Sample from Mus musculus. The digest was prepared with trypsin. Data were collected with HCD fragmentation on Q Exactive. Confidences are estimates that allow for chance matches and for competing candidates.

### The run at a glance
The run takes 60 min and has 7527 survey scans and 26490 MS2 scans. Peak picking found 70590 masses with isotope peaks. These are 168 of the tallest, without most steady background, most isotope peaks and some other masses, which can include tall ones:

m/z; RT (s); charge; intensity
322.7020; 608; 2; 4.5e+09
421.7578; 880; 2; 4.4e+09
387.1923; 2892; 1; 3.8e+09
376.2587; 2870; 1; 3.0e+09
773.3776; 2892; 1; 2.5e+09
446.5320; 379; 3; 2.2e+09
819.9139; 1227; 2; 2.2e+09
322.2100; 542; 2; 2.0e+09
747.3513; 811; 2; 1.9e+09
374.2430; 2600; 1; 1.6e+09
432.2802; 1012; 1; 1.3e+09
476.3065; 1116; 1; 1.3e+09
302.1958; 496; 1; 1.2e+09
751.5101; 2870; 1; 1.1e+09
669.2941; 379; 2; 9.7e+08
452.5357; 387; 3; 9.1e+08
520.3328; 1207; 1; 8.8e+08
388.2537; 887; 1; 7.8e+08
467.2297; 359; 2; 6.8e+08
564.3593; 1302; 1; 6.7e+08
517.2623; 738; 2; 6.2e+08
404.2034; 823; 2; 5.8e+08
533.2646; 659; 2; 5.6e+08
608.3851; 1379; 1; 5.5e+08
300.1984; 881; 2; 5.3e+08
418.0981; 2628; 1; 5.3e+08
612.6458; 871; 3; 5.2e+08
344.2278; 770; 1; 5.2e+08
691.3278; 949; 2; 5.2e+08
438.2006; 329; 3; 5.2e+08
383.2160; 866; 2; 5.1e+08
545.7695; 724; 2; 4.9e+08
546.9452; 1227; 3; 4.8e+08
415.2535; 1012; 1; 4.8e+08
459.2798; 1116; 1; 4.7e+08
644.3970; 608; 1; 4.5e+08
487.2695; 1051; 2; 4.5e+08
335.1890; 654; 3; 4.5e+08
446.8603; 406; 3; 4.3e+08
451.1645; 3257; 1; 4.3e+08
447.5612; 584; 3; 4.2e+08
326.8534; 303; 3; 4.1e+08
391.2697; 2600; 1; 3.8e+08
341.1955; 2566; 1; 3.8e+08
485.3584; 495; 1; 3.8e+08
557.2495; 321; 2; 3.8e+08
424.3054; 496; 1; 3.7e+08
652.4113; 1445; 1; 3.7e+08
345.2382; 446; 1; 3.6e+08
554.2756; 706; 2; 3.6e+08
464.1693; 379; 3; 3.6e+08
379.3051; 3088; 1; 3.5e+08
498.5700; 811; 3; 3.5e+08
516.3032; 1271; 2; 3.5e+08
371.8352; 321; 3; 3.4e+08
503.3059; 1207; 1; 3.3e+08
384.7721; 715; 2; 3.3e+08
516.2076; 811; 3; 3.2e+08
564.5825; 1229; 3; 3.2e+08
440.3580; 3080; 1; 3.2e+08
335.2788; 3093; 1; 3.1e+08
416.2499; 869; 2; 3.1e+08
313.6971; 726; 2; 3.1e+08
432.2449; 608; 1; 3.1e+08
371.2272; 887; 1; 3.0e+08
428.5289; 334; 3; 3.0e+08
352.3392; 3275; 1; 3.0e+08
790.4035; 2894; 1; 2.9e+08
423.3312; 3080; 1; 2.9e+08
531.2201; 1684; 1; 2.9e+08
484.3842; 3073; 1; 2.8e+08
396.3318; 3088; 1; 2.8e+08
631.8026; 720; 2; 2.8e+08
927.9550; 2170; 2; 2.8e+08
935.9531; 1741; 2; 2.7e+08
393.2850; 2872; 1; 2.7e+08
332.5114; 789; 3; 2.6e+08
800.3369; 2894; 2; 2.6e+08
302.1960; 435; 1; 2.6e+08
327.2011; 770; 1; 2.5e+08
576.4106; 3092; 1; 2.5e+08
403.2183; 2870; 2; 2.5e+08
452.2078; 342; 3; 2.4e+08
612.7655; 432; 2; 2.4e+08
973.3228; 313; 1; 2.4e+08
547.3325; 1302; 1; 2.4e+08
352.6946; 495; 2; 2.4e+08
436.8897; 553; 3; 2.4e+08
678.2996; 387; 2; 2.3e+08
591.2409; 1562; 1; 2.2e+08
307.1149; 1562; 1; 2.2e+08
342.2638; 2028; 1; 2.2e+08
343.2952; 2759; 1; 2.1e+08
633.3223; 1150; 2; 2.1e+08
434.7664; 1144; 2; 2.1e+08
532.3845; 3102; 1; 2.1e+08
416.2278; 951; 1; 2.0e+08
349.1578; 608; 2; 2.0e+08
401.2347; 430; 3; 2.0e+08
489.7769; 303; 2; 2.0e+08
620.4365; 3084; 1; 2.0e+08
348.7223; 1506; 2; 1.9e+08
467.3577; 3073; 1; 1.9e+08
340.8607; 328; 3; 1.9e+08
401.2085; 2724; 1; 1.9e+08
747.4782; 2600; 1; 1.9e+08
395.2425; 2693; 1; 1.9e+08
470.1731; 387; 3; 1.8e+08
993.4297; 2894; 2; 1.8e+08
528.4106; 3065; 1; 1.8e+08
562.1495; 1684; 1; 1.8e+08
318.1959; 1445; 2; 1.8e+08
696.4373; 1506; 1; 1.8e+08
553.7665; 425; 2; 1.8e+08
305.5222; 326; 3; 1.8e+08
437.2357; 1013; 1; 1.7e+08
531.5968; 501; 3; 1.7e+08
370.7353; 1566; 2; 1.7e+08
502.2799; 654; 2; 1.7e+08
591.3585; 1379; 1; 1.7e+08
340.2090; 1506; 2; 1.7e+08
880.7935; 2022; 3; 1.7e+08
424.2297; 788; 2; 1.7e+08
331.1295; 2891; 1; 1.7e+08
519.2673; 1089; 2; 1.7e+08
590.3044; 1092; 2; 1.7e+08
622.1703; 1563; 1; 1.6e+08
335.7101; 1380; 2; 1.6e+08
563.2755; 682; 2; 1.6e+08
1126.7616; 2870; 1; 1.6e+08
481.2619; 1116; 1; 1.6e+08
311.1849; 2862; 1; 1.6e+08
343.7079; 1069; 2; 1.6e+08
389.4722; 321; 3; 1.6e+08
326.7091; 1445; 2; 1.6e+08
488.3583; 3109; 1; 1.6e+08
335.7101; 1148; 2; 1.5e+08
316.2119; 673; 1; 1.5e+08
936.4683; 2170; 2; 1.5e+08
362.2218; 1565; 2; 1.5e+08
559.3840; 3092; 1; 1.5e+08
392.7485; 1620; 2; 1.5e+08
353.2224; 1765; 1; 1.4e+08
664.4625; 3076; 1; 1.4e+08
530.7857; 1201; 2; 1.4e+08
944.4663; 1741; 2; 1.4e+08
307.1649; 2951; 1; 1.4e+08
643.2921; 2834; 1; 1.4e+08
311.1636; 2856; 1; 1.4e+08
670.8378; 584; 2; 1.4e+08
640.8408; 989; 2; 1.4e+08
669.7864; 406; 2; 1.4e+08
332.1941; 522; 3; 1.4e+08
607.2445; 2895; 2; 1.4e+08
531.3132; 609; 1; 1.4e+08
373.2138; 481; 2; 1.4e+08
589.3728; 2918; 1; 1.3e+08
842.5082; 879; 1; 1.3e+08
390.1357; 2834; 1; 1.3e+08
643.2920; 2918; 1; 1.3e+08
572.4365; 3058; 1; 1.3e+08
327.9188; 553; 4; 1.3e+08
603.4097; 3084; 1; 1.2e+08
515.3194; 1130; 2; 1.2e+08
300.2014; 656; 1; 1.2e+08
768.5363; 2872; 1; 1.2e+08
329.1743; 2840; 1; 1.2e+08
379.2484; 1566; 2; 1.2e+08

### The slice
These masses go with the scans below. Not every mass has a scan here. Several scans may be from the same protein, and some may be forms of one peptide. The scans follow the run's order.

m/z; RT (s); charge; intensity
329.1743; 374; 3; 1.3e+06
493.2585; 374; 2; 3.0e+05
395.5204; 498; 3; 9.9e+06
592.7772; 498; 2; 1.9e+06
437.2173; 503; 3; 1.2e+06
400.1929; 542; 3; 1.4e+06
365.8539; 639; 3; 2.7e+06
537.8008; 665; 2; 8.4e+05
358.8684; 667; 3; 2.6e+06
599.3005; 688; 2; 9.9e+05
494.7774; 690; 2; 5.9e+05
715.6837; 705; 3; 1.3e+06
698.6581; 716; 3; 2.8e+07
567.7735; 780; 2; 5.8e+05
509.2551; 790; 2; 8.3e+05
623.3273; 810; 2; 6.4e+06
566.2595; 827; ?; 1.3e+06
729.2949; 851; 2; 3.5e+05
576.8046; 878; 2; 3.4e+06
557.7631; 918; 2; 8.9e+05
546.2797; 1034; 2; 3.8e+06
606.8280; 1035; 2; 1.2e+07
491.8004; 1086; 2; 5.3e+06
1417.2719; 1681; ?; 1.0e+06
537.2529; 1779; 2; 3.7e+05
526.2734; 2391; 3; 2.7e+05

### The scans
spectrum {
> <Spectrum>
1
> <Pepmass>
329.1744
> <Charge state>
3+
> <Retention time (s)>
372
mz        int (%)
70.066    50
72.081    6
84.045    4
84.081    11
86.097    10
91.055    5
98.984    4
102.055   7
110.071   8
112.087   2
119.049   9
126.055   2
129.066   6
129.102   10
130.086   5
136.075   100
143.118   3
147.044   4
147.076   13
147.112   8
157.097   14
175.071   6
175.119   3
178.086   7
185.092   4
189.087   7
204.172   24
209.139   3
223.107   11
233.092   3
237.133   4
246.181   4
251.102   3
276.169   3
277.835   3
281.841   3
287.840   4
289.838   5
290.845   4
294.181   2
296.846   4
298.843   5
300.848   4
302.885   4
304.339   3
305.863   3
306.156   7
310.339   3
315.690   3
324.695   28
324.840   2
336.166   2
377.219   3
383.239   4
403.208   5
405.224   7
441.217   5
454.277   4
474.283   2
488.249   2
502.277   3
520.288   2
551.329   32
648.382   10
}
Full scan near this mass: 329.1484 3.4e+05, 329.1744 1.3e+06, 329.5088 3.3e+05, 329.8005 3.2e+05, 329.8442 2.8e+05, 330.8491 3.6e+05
Fragment ions: {"y1 +K": 147.112, "y2 +V": 246.181, "y3 +H": 383.239, "y4 +A": 454.277, "y5 +P": 551.329, "y5++": 276.169, "y6 +P": 648.382, "y6++": 324.695, "b2 +YS": 251.102, "y1-H2O": 129.102, "y1-NH3": 130.086, "b2-H2O": 233.092, "a2": 223.107, "int SS-CO": 147.076, "int SP-CO": 157.097, "int SS": 175.071, "int SP": 185.092, "int HV-CO": 209.139, "int HV": 237.133, "int PAH": 306.156, "int PPAH": 403.208, "int PAHV": 405.224, "int PPAHV": 502.277, "Imm-P": 70.066, "Imm-V": 72.081, "Imm-K-NH3": 84.081, "Imm-H": 110.071, "Imm-Y": 136.075}
Matches: {"YSSPPAHVK": "secure, 99%"}

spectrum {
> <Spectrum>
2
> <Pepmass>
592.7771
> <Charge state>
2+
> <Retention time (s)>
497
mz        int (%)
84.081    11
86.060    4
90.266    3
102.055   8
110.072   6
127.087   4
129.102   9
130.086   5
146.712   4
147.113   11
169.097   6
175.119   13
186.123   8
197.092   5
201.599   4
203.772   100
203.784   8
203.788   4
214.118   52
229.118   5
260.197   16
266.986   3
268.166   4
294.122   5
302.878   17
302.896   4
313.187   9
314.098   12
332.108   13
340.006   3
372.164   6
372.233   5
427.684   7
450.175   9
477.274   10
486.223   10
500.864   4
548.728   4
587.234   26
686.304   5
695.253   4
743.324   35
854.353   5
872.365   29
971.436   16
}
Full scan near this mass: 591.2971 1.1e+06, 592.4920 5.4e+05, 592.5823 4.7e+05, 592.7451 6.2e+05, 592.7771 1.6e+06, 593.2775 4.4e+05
Fragment ions: {"y1 +R": 175.119, "y3 +C(+57.02)D": 450.175, "y4 +H": 587.234, "y5 +V": 686.304, "y6 +G": 743.324, "y6++": 372.164, "y7 +E": 872.365, "y8 +V": 971.436, "y8++": 486.223, "b2 +VN": 214.118, "b3 +V": 313.187, "y7-H2O": 854.353, "y7-H2O++": 427.684, "b2-NH3": 197.092, "a2": 186.123, "int VE": 229.118, "Imm-E": 102.055, "Imm-H": 110.072}
Matches: {"VNVEGVHC(+57.02)DR": "secure, 99%"}

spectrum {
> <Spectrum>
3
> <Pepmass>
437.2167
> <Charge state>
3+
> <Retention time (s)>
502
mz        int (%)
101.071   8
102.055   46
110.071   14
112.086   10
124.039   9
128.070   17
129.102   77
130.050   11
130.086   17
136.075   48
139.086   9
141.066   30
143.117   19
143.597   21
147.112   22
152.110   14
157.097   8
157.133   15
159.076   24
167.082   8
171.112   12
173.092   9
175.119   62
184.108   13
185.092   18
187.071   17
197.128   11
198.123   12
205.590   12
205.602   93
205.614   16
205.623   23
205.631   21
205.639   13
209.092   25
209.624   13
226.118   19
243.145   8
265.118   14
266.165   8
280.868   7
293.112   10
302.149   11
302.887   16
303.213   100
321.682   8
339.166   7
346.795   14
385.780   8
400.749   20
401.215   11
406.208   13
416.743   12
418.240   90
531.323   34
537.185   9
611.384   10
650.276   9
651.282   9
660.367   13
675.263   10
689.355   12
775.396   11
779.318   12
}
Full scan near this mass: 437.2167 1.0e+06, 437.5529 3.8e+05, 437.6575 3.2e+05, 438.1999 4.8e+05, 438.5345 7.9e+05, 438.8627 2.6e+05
Fragment ions: {"y1 +R": 175.119, "y2 +K": 303.213, "y2++": 152.110, "y3 +N(+0.98)": 418.240, "y3++": 209.624, "y4 +I": 531.323, "y4++": 266.165, "y5 +E": 660.367, "y6 +D": 775.396, "y7+++ +E": 302.149, "b2 +NK": 243.145, "b3 +Y": 406.208, "b5 +ED": 650.276, "b6 +E": 779.318, "y2-NH3++": 143.597, "y3-NH3": 401.215, "y5-H2O++": 321.682, "b2-NH3": 226.118, "int YEDE": 537.185, "Imm-E": 102.055, "Imm-R-NH3": 112.086, "Imm-Y": 136.075}
Matches: {"NKYEDEIN(+0.98)KR": "probable, 95%"}

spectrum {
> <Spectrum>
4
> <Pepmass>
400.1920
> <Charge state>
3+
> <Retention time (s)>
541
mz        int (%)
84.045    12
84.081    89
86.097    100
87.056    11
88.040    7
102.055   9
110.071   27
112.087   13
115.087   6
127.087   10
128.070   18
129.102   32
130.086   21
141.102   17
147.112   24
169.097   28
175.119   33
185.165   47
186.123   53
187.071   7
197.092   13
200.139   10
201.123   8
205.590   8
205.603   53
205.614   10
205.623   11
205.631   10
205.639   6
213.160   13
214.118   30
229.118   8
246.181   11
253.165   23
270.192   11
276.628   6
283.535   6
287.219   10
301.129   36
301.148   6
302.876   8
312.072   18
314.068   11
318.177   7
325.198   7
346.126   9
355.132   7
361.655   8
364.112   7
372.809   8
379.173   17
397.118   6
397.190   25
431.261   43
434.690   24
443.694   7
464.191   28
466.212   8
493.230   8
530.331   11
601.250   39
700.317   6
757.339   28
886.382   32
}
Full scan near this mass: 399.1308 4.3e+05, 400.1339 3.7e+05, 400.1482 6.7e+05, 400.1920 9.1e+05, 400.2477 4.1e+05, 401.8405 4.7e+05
Relative to scan 2, the neutral mass is about 14.01 Da heavier. Recurring here: that scan's b2 and y1. Moved by the same mass, divided by the ion's charge: that scan's y3 to 464.191, y4 to 601.250, y5 to 700.317, y6 to 757.339, y6++ to 379.173.
Fragment ions: {"y1 +R": 175.119, "y3 +C(+71.04)D": 464.191, "y4 +H": 601.250, "y4++": 301.129, "y5 +V": 700.317, "y6 +G": 757.339, "y6++": 379.173, "y7 +E": 886.382, "y7++": 443.694, "y8++ +V": 493.230, "b2 +VN": 214.118, "y7-H2O++": 434.690, "b2-NH3": 197.092, "a2": 186.123, "Imm-E-H2O": 84.045, "Imm-N": 87.056, "Imm-D": 88.040, "Imm-E": 102.055, "Imm-H": 110.071, "Imm-R-NH3": 112.087}
Matches: {"VNVEGVHC(+71.04)DR": "favoured, 75%"}

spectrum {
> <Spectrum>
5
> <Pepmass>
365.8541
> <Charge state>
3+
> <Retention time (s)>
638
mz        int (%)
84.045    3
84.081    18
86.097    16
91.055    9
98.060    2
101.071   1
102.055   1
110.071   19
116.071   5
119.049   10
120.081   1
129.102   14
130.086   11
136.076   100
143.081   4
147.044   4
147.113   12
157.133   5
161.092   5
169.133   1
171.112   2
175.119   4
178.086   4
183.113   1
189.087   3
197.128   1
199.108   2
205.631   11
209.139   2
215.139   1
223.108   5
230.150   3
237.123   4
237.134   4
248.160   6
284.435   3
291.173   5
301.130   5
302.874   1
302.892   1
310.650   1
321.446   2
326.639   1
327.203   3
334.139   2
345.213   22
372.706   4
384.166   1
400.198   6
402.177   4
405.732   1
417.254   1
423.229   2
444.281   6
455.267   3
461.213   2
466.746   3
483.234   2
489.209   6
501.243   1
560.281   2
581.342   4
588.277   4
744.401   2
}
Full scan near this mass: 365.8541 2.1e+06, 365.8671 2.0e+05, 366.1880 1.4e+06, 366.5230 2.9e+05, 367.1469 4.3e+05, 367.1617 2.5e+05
Fragment ions: {"y1 +K": 147.113, "y2 +T": 248.160, "y3 +P": 345.213, "y4 +V": 444.281, "y5 +H": 581.342, "y5++": 291.173, "y6 +Y": 744.401, "y6++": 372.706, "y7++ +T": 423.229, "y8++ +S": 466.746, "b5++": 326.639, "y1-H2O": 129.102, "y1-NH3": 130.086, "y2-H2O": 230.150, "y2-NH3++": 116.071, "y3-H2O": 327.203, "b3-H2O": 334.139, "a2": 223.108, "int ST-CO": 161.092, "int VP-CO": 169.133, "int PT-CO": 171.112, "int ST": 189.087, "int VP": 197.128, "int PT": 199.108, "int HV-CO": 209.139, "int HV": 237.134, "int YH": 301.130, "int TYH-H2O": 384.166, "int YHV": 400.198, "int TYH": 402.177, "int STYH": 489.209, "int TYHV": 501.243, "Imm-K-NH3": 84.081, "Imm-H": 110.071, "Imm-Y": 136.076}
Matches: {"YSTYHVPTK": "secure, 99%"}

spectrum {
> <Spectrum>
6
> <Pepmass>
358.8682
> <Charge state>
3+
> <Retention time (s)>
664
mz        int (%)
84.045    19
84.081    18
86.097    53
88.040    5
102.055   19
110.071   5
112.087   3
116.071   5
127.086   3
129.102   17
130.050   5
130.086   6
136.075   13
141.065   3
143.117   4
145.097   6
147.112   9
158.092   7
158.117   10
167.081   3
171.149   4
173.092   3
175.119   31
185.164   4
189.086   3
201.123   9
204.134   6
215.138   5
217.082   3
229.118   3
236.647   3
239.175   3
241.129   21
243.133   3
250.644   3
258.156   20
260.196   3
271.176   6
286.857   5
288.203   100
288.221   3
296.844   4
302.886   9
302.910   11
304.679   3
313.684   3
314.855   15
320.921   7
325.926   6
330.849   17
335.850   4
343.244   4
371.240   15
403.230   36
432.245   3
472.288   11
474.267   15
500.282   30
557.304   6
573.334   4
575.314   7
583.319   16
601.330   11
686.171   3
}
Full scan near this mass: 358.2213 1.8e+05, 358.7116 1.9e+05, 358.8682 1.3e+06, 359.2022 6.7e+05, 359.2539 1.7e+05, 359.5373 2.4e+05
Fragment ions: {"y1 +R": 175.119, "y2 +L": 288.203, "y3 +D": 403.230, "y4 +A": 474.267, "y5 +T": 575.314, "b2 +TR": 258.156, "b3 +L": 371.240, "b4 +E": 500.282, "b4++": 250.644, "b5 +T": 601.330, "y1-NH3": 158.092, "y2-NH3": 271.176, "y5-H2O": 557.304, "b2-NH3": 241.129, "b5-H2O": 583.319, "a3": 343.244, "a4": 472.288, "a5": 573.334, "int TA-CO": 145.097, "int TA": 173.092, "int DL-CO": 201.123, "int LE-CO": 215.138, "int DL": 229.118, "int LE": 243.133, "Imm-E-H2O": 84.045, "Imm-L/I": 86.097, "Imm-D": 88.040, "Imm-E": 102.055, "Imm-R-NH3": 112.087}
Matches: {"TRLETADLR": "secure, 99%"}

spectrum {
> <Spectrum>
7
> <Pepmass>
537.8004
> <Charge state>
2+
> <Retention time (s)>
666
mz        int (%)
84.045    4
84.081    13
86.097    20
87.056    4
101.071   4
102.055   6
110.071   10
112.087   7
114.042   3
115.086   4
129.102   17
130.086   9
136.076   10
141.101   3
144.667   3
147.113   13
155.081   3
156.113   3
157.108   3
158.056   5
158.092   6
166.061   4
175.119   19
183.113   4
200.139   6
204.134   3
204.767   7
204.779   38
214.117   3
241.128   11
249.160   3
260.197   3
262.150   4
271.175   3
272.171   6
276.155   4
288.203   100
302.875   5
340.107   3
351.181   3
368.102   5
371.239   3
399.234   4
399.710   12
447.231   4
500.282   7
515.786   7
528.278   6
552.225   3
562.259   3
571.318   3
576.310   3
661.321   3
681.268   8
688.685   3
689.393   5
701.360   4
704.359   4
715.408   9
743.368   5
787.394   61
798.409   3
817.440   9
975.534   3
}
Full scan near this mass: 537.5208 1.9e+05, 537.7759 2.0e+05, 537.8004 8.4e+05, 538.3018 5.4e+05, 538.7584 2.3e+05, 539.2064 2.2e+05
The same neutral mass as scan 6, at another charge and at about the same time. The peaks in common include scan 6's b3, b4, y1 and y2.
Fragment ions: {"y1 +R": 175.119, "y2 +L": 288.203, "y6": 704.359, "y7 +L": 817.440, "b3 +TRL": 371.239, "b4 +E": 500.282, "b7 +TAD": 787.394, "y1-H2O": 157.108, "y1-NH3": 158.092, "y2-NH3": 271.175, "b2-NH3": 241.128, "int RLE": 399.234, "Imm-E-H2O": 84.045, "Imm-L/I": 86.097, "Imm-E": 102.055, "Imm-R-NH3": 112.087}
Matches: {"TRLETADLR": "probable, 95%"}

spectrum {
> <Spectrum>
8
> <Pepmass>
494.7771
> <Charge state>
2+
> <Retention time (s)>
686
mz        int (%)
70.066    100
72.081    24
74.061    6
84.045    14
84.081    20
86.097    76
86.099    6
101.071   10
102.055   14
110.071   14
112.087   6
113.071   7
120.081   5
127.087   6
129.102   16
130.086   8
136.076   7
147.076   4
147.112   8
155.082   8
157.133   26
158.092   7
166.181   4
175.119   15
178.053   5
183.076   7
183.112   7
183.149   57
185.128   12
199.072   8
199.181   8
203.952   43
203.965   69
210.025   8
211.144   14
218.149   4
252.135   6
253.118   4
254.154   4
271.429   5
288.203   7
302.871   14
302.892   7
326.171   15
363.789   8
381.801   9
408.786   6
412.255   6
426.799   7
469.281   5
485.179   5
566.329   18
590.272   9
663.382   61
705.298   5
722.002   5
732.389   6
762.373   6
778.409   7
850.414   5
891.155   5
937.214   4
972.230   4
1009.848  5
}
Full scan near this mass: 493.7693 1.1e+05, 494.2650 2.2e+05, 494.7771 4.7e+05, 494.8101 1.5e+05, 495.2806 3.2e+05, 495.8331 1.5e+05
Fragment ions: {"y1 +K": 147.112, "y2 +A": 218.149, "y4 +PP": 412.255, "y5 +G": 469.281, "y6 +P": 566.329, "y7 +P": 663.382, "y8 +D": 778.409, "b2 +PI": 211.144, "b3 +D": 326.171, "y1-H2O": 129.102, "y1-NH3": 130.086, "a2": 183.149, "int PG-CO": 127.087, "int PG": 155.082, "int PPG": 252.135, "Imm-P": 70.066, "Imm-K-NH3": 84.081, "Imm-L/I": 86.097}
Matches: {"PIDPPGPPAK": "secure, 99%"}

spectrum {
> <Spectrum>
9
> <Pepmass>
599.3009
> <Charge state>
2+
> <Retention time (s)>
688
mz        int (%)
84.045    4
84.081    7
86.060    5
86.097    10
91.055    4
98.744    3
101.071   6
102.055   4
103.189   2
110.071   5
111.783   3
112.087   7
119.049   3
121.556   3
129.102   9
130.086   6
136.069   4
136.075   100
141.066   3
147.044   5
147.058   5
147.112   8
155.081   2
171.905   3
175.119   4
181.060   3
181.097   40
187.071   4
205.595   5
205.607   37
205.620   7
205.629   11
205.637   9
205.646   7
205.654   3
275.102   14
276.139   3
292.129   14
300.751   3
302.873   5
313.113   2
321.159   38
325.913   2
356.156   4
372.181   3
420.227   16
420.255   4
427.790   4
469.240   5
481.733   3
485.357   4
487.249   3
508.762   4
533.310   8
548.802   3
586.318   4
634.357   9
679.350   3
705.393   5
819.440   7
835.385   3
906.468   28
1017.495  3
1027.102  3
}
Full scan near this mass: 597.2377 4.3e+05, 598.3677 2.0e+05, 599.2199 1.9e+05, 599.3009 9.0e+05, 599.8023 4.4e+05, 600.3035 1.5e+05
Fragment ions: {"y1 +K": 147.112, "y2 +C(+71.04)": 321.159, "y3 +V": 420.227, "y4 +L": 533.310, "y5 +T": 634.357, "y6 +A": 705.393, "y7 +N": 819.440, "y8 +S": 906.468, "b2 +YQ": 292.129, "y1-H2O": 129.102, "y1-NH3": 130.086, "y9-NH3": 1017.495, "y9-H2O++": 508.762, "b2-NH3": 275.102, "Imm-Q-NH3": 84.045, "Imm-K-NH3": 84.081, "Imm-L/I": 86.097, "Imm-Q": 101.071, "Imm-Y": 136.075}
Matches: {"YQSNATLVC(+71.04)K": "probable, 90%"}

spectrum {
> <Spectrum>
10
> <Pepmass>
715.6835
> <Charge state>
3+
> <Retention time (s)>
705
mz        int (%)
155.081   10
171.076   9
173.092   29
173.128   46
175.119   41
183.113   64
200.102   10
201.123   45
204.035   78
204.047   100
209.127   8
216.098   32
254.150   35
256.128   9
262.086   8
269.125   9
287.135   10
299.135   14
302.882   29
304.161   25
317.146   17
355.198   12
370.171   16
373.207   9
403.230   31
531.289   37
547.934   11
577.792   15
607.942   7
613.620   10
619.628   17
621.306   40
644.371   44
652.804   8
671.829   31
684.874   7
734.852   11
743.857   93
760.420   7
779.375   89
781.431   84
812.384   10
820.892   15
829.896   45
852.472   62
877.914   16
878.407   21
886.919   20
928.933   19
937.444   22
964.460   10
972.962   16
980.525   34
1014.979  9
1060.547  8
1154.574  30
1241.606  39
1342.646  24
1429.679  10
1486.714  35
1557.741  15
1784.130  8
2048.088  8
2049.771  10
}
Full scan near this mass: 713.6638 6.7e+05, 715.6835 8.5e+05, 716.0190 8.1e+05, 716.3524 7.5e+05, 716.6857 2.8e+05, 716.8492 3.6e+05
Fragment ions: {"y1 +R": 175.119, "y2 +E": 304.161, "y3 +V": 403.230, "y4 +Q": 531.289, "y5 +L": 644.371, "y6 +H": 781.431, "y7 +A": 852.472, "y8 +Q": 980.525, "y9 +C(+71.04)": 1154.574, "y9++": 577.792, "y10 +S": 1241.606, "y10++": 621.306, "y11 +T": 1342.646, "y11++": 671.829, "y12 +S": 1429.679, "y13 +G": 1486.714, "y13++": 743.857, "y14 +A": 1557.741, "y14++": 779.375, "y15++ +T": 829.896, "y16++ +N": 886.919, "y17++ +T": 937.444, "y18++ +A": 972.962, "b2 +VT": 201.123, "b4 +AT": 373.207, "y2-NH3": 287.135, "y13-H2O++": 734.852, "y15-H2O++": 820.892, "y16-H2O++": 877.914, "y16-NH3++": 878.407, "y17-NH3++": 928.933, "y19-NH3++": 1014.979, "b2-H2O": 183.113, "b3-H2O": 254.150, "b4-H2O": 355.198, "a2": 173.128, "int TA-H2O": 155.081, "int TA": 173.092, "int QA": 200.102, "int TN": 216.098, "int SC(+71.04)": 262.086, "int TNT-H2O": 299.135, "int TNT": 317.146}
Matches: {"VTATNTAGSTSC(+71.04)QAHLQVER": "probable, 90%"}

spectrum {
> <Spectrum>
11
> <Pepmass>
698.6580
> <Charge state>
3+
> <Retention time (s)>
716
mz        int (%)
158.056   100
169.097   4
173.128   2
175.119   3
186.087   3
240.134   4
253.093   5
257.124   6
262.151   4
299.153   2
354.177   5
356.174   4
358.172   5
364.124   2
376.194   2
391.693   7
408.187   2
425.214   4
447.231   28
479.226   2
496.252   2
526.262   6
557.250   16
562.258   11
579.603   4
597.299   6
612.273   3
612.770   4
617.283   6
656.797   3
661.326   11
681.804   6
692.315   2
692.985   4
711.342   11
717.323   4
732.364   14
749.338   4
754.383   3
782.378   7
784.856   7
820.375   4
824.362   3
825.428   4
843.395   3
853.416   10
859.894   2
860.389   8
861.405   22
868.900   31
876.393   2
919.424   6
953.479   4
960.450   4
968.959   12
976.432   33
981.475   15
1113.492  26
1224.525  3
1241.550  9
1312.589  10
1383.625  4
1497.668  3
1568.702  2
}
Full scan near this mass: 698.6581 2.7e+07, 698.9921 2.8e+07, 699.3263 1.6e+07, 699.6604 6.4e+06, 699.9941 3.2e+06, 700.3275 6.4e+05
Fragment ions: {"y1 +R": 175.119, "y2 +S": 262.151, "y4 +SF": 496.252, "b8": 919.424, "y4-NH3": 479.226, "y17-NH3++": 981.475, "precursor-NH3+++": 692.985}
Matches: {"DFSLILDDVAITELSFSR plus an iron(III) ion in place of three protons (+52.911 Da), site not determined": "outside chance, 25%", "ETENGSFRVTSSSSQFSSR via the M+1 peak": "outside chance, 20%"}
Another sequence also explains some of the peaks.

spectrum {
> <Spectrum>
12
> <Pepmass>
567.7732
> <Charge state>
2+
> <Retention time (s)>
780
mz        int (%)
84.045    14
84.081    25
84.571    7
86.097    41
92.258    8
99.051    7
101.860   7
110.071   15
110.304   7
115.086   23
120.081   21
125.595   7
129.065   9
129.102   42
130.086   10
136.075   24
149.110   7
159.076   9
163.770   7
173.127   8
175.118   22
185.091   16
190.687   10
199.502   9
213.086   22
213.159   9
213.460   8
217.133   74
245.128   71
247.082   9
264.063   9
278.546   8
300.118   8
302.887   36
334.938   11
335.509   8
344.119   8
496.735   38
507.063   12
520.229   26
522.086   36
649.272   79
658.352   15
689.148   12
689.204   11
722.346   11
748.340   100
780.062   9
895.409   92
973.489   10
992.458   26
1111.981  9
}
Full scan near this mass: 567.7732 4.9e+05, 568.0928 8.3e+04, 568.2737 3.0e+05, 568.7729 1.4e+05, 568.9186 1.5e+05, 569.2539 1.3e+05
Fragment ions: {"y1 +R": 175.118, "y4 +C(+57.02)QG": 520.229, "y5 +E": 649.272, "y6 +V": 748.340, "y7 +F": 895.409, "y8 +P": 992.458, "y8++": 496.735, "a2": 115.086, "Imm-E-H2O": 84.045, "Imm-F": 120.081}
Matches: {"AAPFVEC(+57.02)QGR": "secure, 99%"}

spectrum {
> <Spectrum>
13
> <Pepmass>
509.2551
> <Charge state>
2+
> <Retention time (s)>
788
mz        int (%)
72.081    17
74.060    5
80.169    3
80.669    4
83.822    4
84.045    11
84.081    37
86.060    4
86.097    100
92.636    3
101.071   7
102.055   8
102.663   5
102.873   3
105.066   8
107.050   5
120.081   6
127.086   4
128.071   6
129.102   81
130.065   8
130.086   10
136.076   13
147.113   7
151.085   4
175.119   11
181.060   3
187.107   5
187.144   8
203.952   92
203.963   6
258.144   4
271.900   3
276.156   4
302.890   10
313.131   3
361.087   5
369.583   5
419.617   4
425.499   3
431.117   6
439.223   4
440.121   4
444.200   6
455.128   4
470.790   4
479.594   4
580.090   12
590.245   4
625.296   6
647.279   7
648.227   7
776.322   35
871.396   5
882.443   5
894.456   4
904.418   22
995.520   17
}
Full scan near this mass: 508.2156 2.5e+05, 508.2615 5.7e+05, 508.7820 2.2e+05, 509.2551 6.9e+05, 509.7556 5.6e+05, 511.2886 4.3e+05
Fragment ions: {"y1 +K": 147.113, "y2 +E": 276.156, "y3 +Y": 439.223, "y4 +W": 625.296, "y5 +E(+21.98)": 776.322, "y6 +K": 904.418, "b6": 871.396, "y1-H2O": 129.102, "y1-NH3": 130.086, "y2-H2O": 258.144, "y6-NH3++": 444.200, "Imm-E-H2O": 84.045, "Imm-K-NH3": 84.081, "Imm-L/I": 86.097, "Imm-E": 102.055, "Imm-Y": 136.076}
Matches: {"IKEWYEK + a sodium ion in place of a proton (+21.982 Da) (site open)": "probable, 90%"}

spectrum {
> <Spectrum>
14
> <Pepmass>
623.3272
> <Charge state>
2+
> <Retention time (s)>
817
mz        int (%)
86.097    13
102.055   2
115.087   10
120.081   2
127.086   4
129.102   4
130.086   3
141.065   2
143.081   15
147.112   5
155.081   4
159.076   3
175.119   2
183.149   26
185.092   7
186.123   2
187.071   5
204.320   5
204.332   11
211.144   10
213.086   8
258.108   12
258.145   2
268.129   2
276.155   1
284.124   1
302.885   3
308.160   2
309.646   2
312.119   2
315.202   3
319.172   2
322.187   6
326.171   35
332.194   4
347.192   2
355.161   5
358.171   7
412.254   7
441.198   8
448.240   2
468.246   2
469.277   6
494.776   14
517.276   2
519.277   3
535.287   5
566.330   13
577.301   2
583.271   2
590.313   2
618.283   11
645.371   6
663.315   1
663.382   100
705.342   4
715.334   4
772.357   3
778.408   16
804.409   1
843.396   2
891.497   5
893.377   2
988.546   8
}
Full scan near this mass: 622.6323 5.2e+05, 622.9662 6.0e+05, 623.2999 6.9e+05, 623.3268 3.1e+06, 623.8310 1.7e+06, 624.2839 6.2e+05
Relative to scan 8, the neutral mass is about 257.10 Da heavier. Recurring here: scan 8's y1, y4, y5, y6, y7 and y8. Shifted by that mass: that scan's b2 to 468.246 (b5 here), b3 to 583.271 (b6 here).
Fragment ions: {"y1 +K": 147.112, "y3 +PA": 315.202, "y4 +P": 412.254, "y5 +G": 469.277, "y6 +P": 566.330, "y7 +P": 663.382, "y7++": 332.194, "y8 +D": 778.408, "y9 +I": 891.497, "y10 +P": 988.546, "y10++": 494.776, "b2 +AA": 143.081, "b3 +D": 258.108, "b4 +P": 355.161, "b5 +I": 468.246, "b6 +D": 583.271, "y1-H2O": 129.102, "y1-NH3": 130.086, "a2": 115.087, "int PG-CO": 127.086, "int PG": 155.081, "int AD-CO": 159.076, "int PI-CO": 183.149, "int DP-CO": 185.092, "int AD": 187.071, "int PI": 211.144, "int DP": 213.086, "int ADP": 284.124, "int DPI": 326.171, "int DPID": 441.198, "int PPGPPA": 517.276, "int PIDPPG": 577.301, "Imm-L/I": 86.097}
Matches: {"AADPIDPPGPPAK": "secure, 99%"}

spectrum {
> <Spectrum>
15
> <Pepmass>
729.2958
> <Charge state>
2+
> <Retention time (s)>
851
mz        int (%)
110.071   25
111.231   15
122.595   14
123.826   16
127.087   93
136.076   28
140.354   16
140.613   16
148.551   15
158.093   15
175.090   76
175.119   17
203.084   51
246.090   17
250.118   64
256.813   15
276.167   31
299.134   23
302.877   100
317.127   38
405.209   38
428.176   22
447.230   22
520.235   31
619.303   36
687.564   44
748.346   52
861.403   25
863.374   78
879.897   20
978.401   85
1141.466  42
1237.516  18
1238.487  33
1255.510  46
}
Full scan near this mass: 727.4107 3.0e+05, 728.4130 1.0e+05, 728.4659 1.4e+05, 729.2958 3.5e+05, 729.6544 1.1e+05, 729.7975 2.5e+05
Fragment ions: {"y1 +R": 175.119, "y2 +T": 276.167, "y3 +E": 405.209, "y4 +D": 520.235, "y5 +V": 619.303, "y6 +E": 748.346, "y7 +D": 863.374, "y8 +D": 978.401, "y9 +Y": 1141.466, "y10 +N": 1255.510, "b2 +AM": 203.084, "b3 +N": 317.127, "y1-NH3": 158.093, "y10-NH3": 1238.487, "a2": 175.090, "int MN": 246.090, "Imm-Y": 136.076}
Matches: {"AMNYDDEVDETR": "secure, 99%"}

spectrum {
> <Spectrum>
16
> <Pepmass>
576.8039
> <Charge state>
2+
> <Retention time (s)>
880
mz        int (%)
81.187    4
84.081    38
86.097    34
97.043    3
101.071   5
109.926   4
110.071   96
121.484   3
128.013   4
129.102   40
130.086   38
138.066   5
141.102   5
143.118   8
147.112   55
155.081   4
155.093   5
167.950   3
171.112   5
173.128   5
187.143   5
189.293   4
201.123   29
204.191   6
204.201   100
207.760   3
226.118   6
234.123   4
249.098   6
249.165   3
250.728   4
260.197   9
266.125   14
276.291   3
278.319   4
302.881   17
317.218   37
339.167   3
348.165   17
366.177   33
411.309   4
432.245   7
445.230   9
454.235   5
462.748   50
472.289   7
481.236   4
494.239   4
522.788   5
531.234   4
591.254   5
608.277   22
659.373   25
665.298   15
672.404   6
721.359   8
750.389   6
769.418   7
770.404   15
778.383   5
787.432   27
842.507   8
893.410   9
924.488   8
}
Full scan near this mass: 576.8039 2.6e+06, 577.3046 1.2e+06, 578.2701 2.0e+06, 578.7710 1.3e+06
Fragment ions: {"y1 +K": 147.112, "y2 +L": 260.197, "y3 +G": 317.218, "y4 +D": 432.245, "y6 +NL": 659.373, "y7 +Q": 787.432, "y8 +H": 924.488, "y8++": 462.748, "b3 +DLH": 366.177, "b4 +Q": 494.239, "b5 +N": 608.277, "b6 +L": 721.359, "b8 +DG": 893.410, "y1-H2O": 129.102, "y1-NH3": 130.086, "y7-H2O": 769.418, "y7-NH3": 770.404, "y8-NH3++": 454.235, "b3-H2O": 348.165, "b5-NH3": 591.254, "a2": 201.123, "int GL-CO": 143.118, "int GL": 171.112, "int HQ": 266.125, "Imm-K-NH3": 84.081, "Imm-L/I": 86.097, "Imm-Q": 101.071, "Imm-H": 110.071}
Matches: {"DLHQNLDGLK": "secure, 99%"}

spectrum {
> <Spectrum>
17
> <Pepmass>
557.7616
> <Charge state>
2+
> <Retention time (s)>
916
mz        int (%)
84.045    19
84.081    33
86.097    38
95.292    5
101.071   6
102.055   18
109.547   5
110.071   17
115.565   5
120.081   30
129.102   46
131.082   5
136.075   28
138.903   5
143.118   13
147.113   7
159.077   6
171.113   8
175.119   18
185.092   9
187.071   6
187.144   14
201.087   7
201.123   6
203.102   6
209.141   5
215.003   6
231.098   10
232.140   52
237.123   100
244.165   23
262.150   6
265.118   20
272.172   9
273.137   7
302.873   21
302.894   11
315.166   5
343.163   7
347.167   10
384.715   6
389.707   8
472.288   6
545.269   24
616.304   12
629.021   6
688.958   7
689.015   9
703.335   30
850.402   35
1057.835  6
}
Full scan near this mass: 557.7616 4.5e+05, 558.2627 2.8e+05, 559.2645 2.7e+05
Fragment ions: {"y1 +R": 175.119, "y2 +G": 232.140, "y3 +N(+0.98)": 347.167, "y5 +PT": 545.269, "y5++": 273.137, "y6 +A": 616.304, "y7 +S": 703.335, "y8 +F": 850.402, "b2 +TY": 265.118, "y7-H2O++": 343.163, "a2": 237.123, "int SA-CO": 131.082, "int SA": 159.077, "Imm-F": 120.081, "Imm-Y": 136.075}
Matches: {"TYFSAPTN(+0.98)GR": "secure, 99%"}

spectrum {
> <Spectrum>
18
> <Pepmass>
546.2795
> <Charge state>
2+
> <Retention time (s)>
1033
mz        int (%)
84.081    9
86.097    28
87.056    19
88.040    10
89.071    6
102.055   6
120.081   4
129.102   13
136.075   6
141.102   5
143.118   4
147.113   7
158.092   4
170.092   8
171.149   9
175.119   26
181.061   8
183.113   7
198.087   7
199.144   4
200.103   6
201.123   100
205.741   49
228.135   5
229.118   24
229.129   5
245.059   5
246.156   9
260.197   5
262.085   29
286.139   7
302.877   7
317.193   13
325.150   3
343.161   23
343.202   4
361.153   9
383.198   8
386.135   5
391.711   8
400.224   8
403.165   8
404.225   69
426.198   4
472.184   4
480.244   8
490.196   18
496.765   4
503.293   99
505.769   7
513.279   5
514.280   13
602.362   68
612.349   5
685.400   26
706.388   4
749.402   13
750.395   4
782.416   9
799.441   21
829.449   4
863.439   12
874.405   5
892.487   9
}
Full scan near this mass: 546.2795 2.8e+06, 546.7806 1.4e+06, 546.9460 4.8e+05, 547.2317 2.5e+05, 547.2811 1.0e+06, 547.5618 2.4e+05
Fragment ions: {"y1 +R": 175.119, "y2 +A": 246.156, "y3 +A": 317.193, "y4 +S": 404.225, "y5 +V": 503.293, "y6 +V": 602.362, "y7 +M(+15.99)": 749.402, "y8 +N": 863.439, "b2 +DL": 229.118, "b3 +N": 343.161, "b4 +M(+15.99)": 490.196, "y1-NH3": 158.092, "y2-NH3": 229.129, "y7-CH4SO": 685.400, "y8-CH4SO": 799.441, "b3-H2O": 325.150, "b4-CH4SO": 426.198, "b4-H2O": 472.184, "a1": 88.040, "a2": 201.123, "precursor-CH4SO++": 514.280, "int VV-CO": 171.149, "int VV": 199.144, "int LN": 228.135, "int NM(+15.99)": 262.085, "int NM(+15.99)V": 361.153, "Imm-L/I": 86.097, "Imm-N": 87.056}
Matches: {"DLNM(+15.99)VVSAAR": "secure, 99%"}

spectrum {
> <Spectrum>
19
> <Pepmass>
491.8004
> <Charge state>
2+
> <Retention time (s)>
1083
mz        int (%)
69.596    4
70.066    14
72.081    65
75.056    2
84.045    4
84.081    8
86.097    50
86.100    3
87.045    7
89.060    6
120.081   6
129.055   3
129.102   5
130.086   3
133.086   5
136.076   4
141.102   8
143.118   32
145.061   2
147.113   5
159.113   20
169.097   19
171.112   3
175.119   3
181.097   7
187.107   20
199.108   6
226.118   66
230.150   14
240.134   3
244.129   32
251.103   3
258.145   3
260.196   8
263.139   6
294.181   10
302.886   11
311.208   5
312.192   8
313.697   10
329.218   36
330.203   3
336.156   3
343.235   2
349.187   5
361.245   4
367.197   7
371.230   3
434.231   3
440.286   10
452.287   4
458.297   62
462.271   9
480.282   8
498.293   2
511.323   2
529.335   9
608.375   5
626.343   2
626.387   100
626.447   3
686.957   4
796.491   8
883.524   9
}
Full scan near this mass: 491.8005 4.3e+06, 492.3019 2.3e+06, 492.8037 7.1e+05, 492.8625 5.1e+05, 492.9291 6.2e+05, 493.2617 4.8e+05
Fragment ions: {"y1 +K": 147.113, "y2 +L": 260.196, "y3 +T": 361.245, "y4 +P": 458.297, "y5 +A": 529.335, "y6 +P": 626.387, "y6++": 313.697, "y8 +GI": 796.491, "y9 +S": 883.524, "b2 +VS": 187.107, "b3 +G": 244.129, "y1-H2O": 129.102, "y1-NH3": 130.086, "y3-H2O": 343.235, "y4-H2O": 440.286, "y5-H2O": 511.323, "y6-H2O": 608.375, "b2-H2O": 169.097, "b3-H2O": 226.118, "a2": 159.113, "int GI-CO": 143.118, "int SG": 145.061, "int GI": 171.112, "int PT-H2O": 181.097, "int PT": 199.108, "int SGI-H2O": 240.134, "int SGI": 258.145, "int PTL-H2O": 294.181, "int PTL": 312.192, "int PAPT": 367.197, "int PAPTL": 480.282, "Imm-P": 70.066, "Imm-V": 72.081, "Imm-K-NH3": 84.081, "Imm-L/I": 86.097}
Matches: {"VSGIPAPTLK": "secure, 99%"}

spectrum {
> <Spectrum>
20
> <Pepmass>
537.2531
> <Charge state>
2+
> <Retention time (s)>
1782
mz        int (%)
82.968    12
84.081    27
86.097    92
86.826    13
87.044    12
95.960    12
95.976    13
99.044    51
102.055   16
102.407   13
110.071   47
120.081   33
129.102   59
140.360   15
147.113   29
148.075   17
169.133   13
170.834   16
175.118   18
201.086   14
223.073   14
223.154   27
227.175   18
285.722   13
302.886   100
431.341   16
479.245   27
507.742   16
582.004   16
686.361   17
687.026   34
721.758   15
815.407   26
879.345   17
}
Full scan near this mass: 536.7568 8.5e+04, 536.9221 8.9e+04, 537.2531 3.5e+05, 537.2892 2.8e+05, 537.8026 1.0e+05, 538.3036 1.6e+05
Fragment ions: none
Matches: unidentified

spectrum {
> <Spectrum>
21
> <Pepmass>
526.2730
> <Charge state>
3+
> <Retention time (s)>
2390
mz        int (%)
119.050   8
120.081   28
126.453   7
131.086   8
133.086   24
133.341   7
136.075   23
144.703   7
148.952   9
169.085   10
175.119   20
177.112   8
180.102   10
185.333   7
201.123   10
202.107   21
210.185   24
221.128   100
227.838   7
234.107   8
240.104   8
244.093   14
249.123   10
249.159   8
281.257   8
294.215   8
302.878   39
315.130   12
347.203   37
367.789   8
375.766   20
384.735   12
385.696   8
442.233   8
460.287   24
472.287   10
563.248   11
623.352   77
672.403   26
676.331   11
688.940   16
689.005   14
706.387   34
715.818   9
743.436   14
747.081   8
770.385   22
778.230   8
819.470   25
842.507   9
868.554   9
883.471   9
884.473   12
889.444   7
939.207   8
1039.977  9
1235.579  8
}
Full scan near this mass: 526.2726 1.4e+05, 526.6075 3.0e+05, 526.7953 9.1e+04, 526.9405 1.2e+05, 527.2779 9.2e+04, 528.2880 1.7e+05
Fragment ions: {"y1 +R": 175.119, "y3 +AT": 347.203, "y4 +L": 460.287, "y5 +Y": 623.352, "y6 +M(+15.99)": 770.385, "y6++": 385.696, "y7 +L": 883.471, "y7++": 442.233, "b2 +TF": 249.123, "y6-CH4SO": 706.387, "y7-CH4SO": 819.470, "b6-H2O": 563.248, "b7-H2O": 676.331, "a2": 221.128, "Imm-F": 120.081, "Imm-Y": 136.075}
Matches: {"TFSSSALLM(+15.99)YLATR": "secure, 99%"}

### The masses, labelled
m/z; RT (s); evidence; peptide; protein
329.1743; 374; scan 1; YSSPPAHVK; Ttn
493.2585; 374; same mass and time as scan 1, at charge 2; YSSPPAHVK; Ttn
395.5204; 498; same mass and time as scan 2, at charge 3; VNVEGVHC(+57.02)DR; Lama2
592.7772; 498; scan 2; VNVEGVHC(+57.02)DR; Lama2
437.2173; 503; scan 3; NKYEDEIN(+0.98)KR; KRT1 of Homo sapiens (or a close relative), a contaminant
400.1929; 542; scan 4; VNVEGVHC(+71.04)DR (uncertain); Lama2, if the peptide is right
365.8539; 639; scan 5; YSTYHVPTK; Ttn
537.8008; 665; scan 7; TRLETADLR; Lama2
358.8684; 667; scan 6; TRLETADLR; Lama2
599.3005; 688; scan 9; YQSNATLVC(+71.04)K; Ttn
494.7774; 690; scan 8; PIDPPGPPAK; Ttn
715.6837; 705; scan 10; VTATNTAGSTSC(+71.04)QAHLQVER; Ttn
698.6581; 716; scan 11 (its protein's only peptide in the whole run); DFSLILDDVAITELSFSR, carrying an iron(III) ion in place of three protons (+52.911 Da) at an undetermined site (only a guess); Phb2, if the peptide is right (rests on one peptide)
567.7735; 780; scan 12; AAPFVEC(+57.02)QGR; Col4a4
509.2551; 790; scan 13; IKEWYEK, carrying a sodium ion in place of a proton (+21.982 Da) at an undetermined site; KRT10 of Homo sapiens (or a close relative), a contaminant
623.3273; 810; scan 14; AADPIDPPGPPAK; Ttn
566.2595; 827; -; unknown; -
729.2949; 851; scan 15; AMNYDDEVDETR; Ttn
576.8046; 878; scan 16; DLHQNLDGLK; Lama2
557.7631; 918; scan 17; TYFSAPTN(+0.98)GR; Col6a6 (or a close relative)
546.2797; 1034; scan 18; DLNM(+15.99)VVSAAR; Ttn
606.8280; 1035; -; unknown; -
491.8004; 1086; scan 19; VSGIPAPTLK; Ttn
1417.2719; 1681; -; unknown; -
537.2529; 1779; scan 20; unknown; -
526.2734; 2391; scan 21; TFSSSALLM(+15.99)YLATR; Lama2

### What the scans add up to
- Scans 1, 5, 8, 9, 10, 14, 15, 18 and 19: 9 peptides of Titin (Ttn, A2ASS6). These scans cover residues 28949-28961, 32730-32739, 33010-33021, 33322-33331, 33606-33615, 33656-33675, 33931-33939 and 33949-33957 of its 35213 residues.
- Scans 2, 6, 7, 16 and 21: 4 peptides of Laminin subunit alpha-2 (Lama2, Q60675). These scans cover residues 1134-1143, 1996-2004, 2053-2062 and 2366-2379 of its 3118 residues. Scan 4 may belong here too.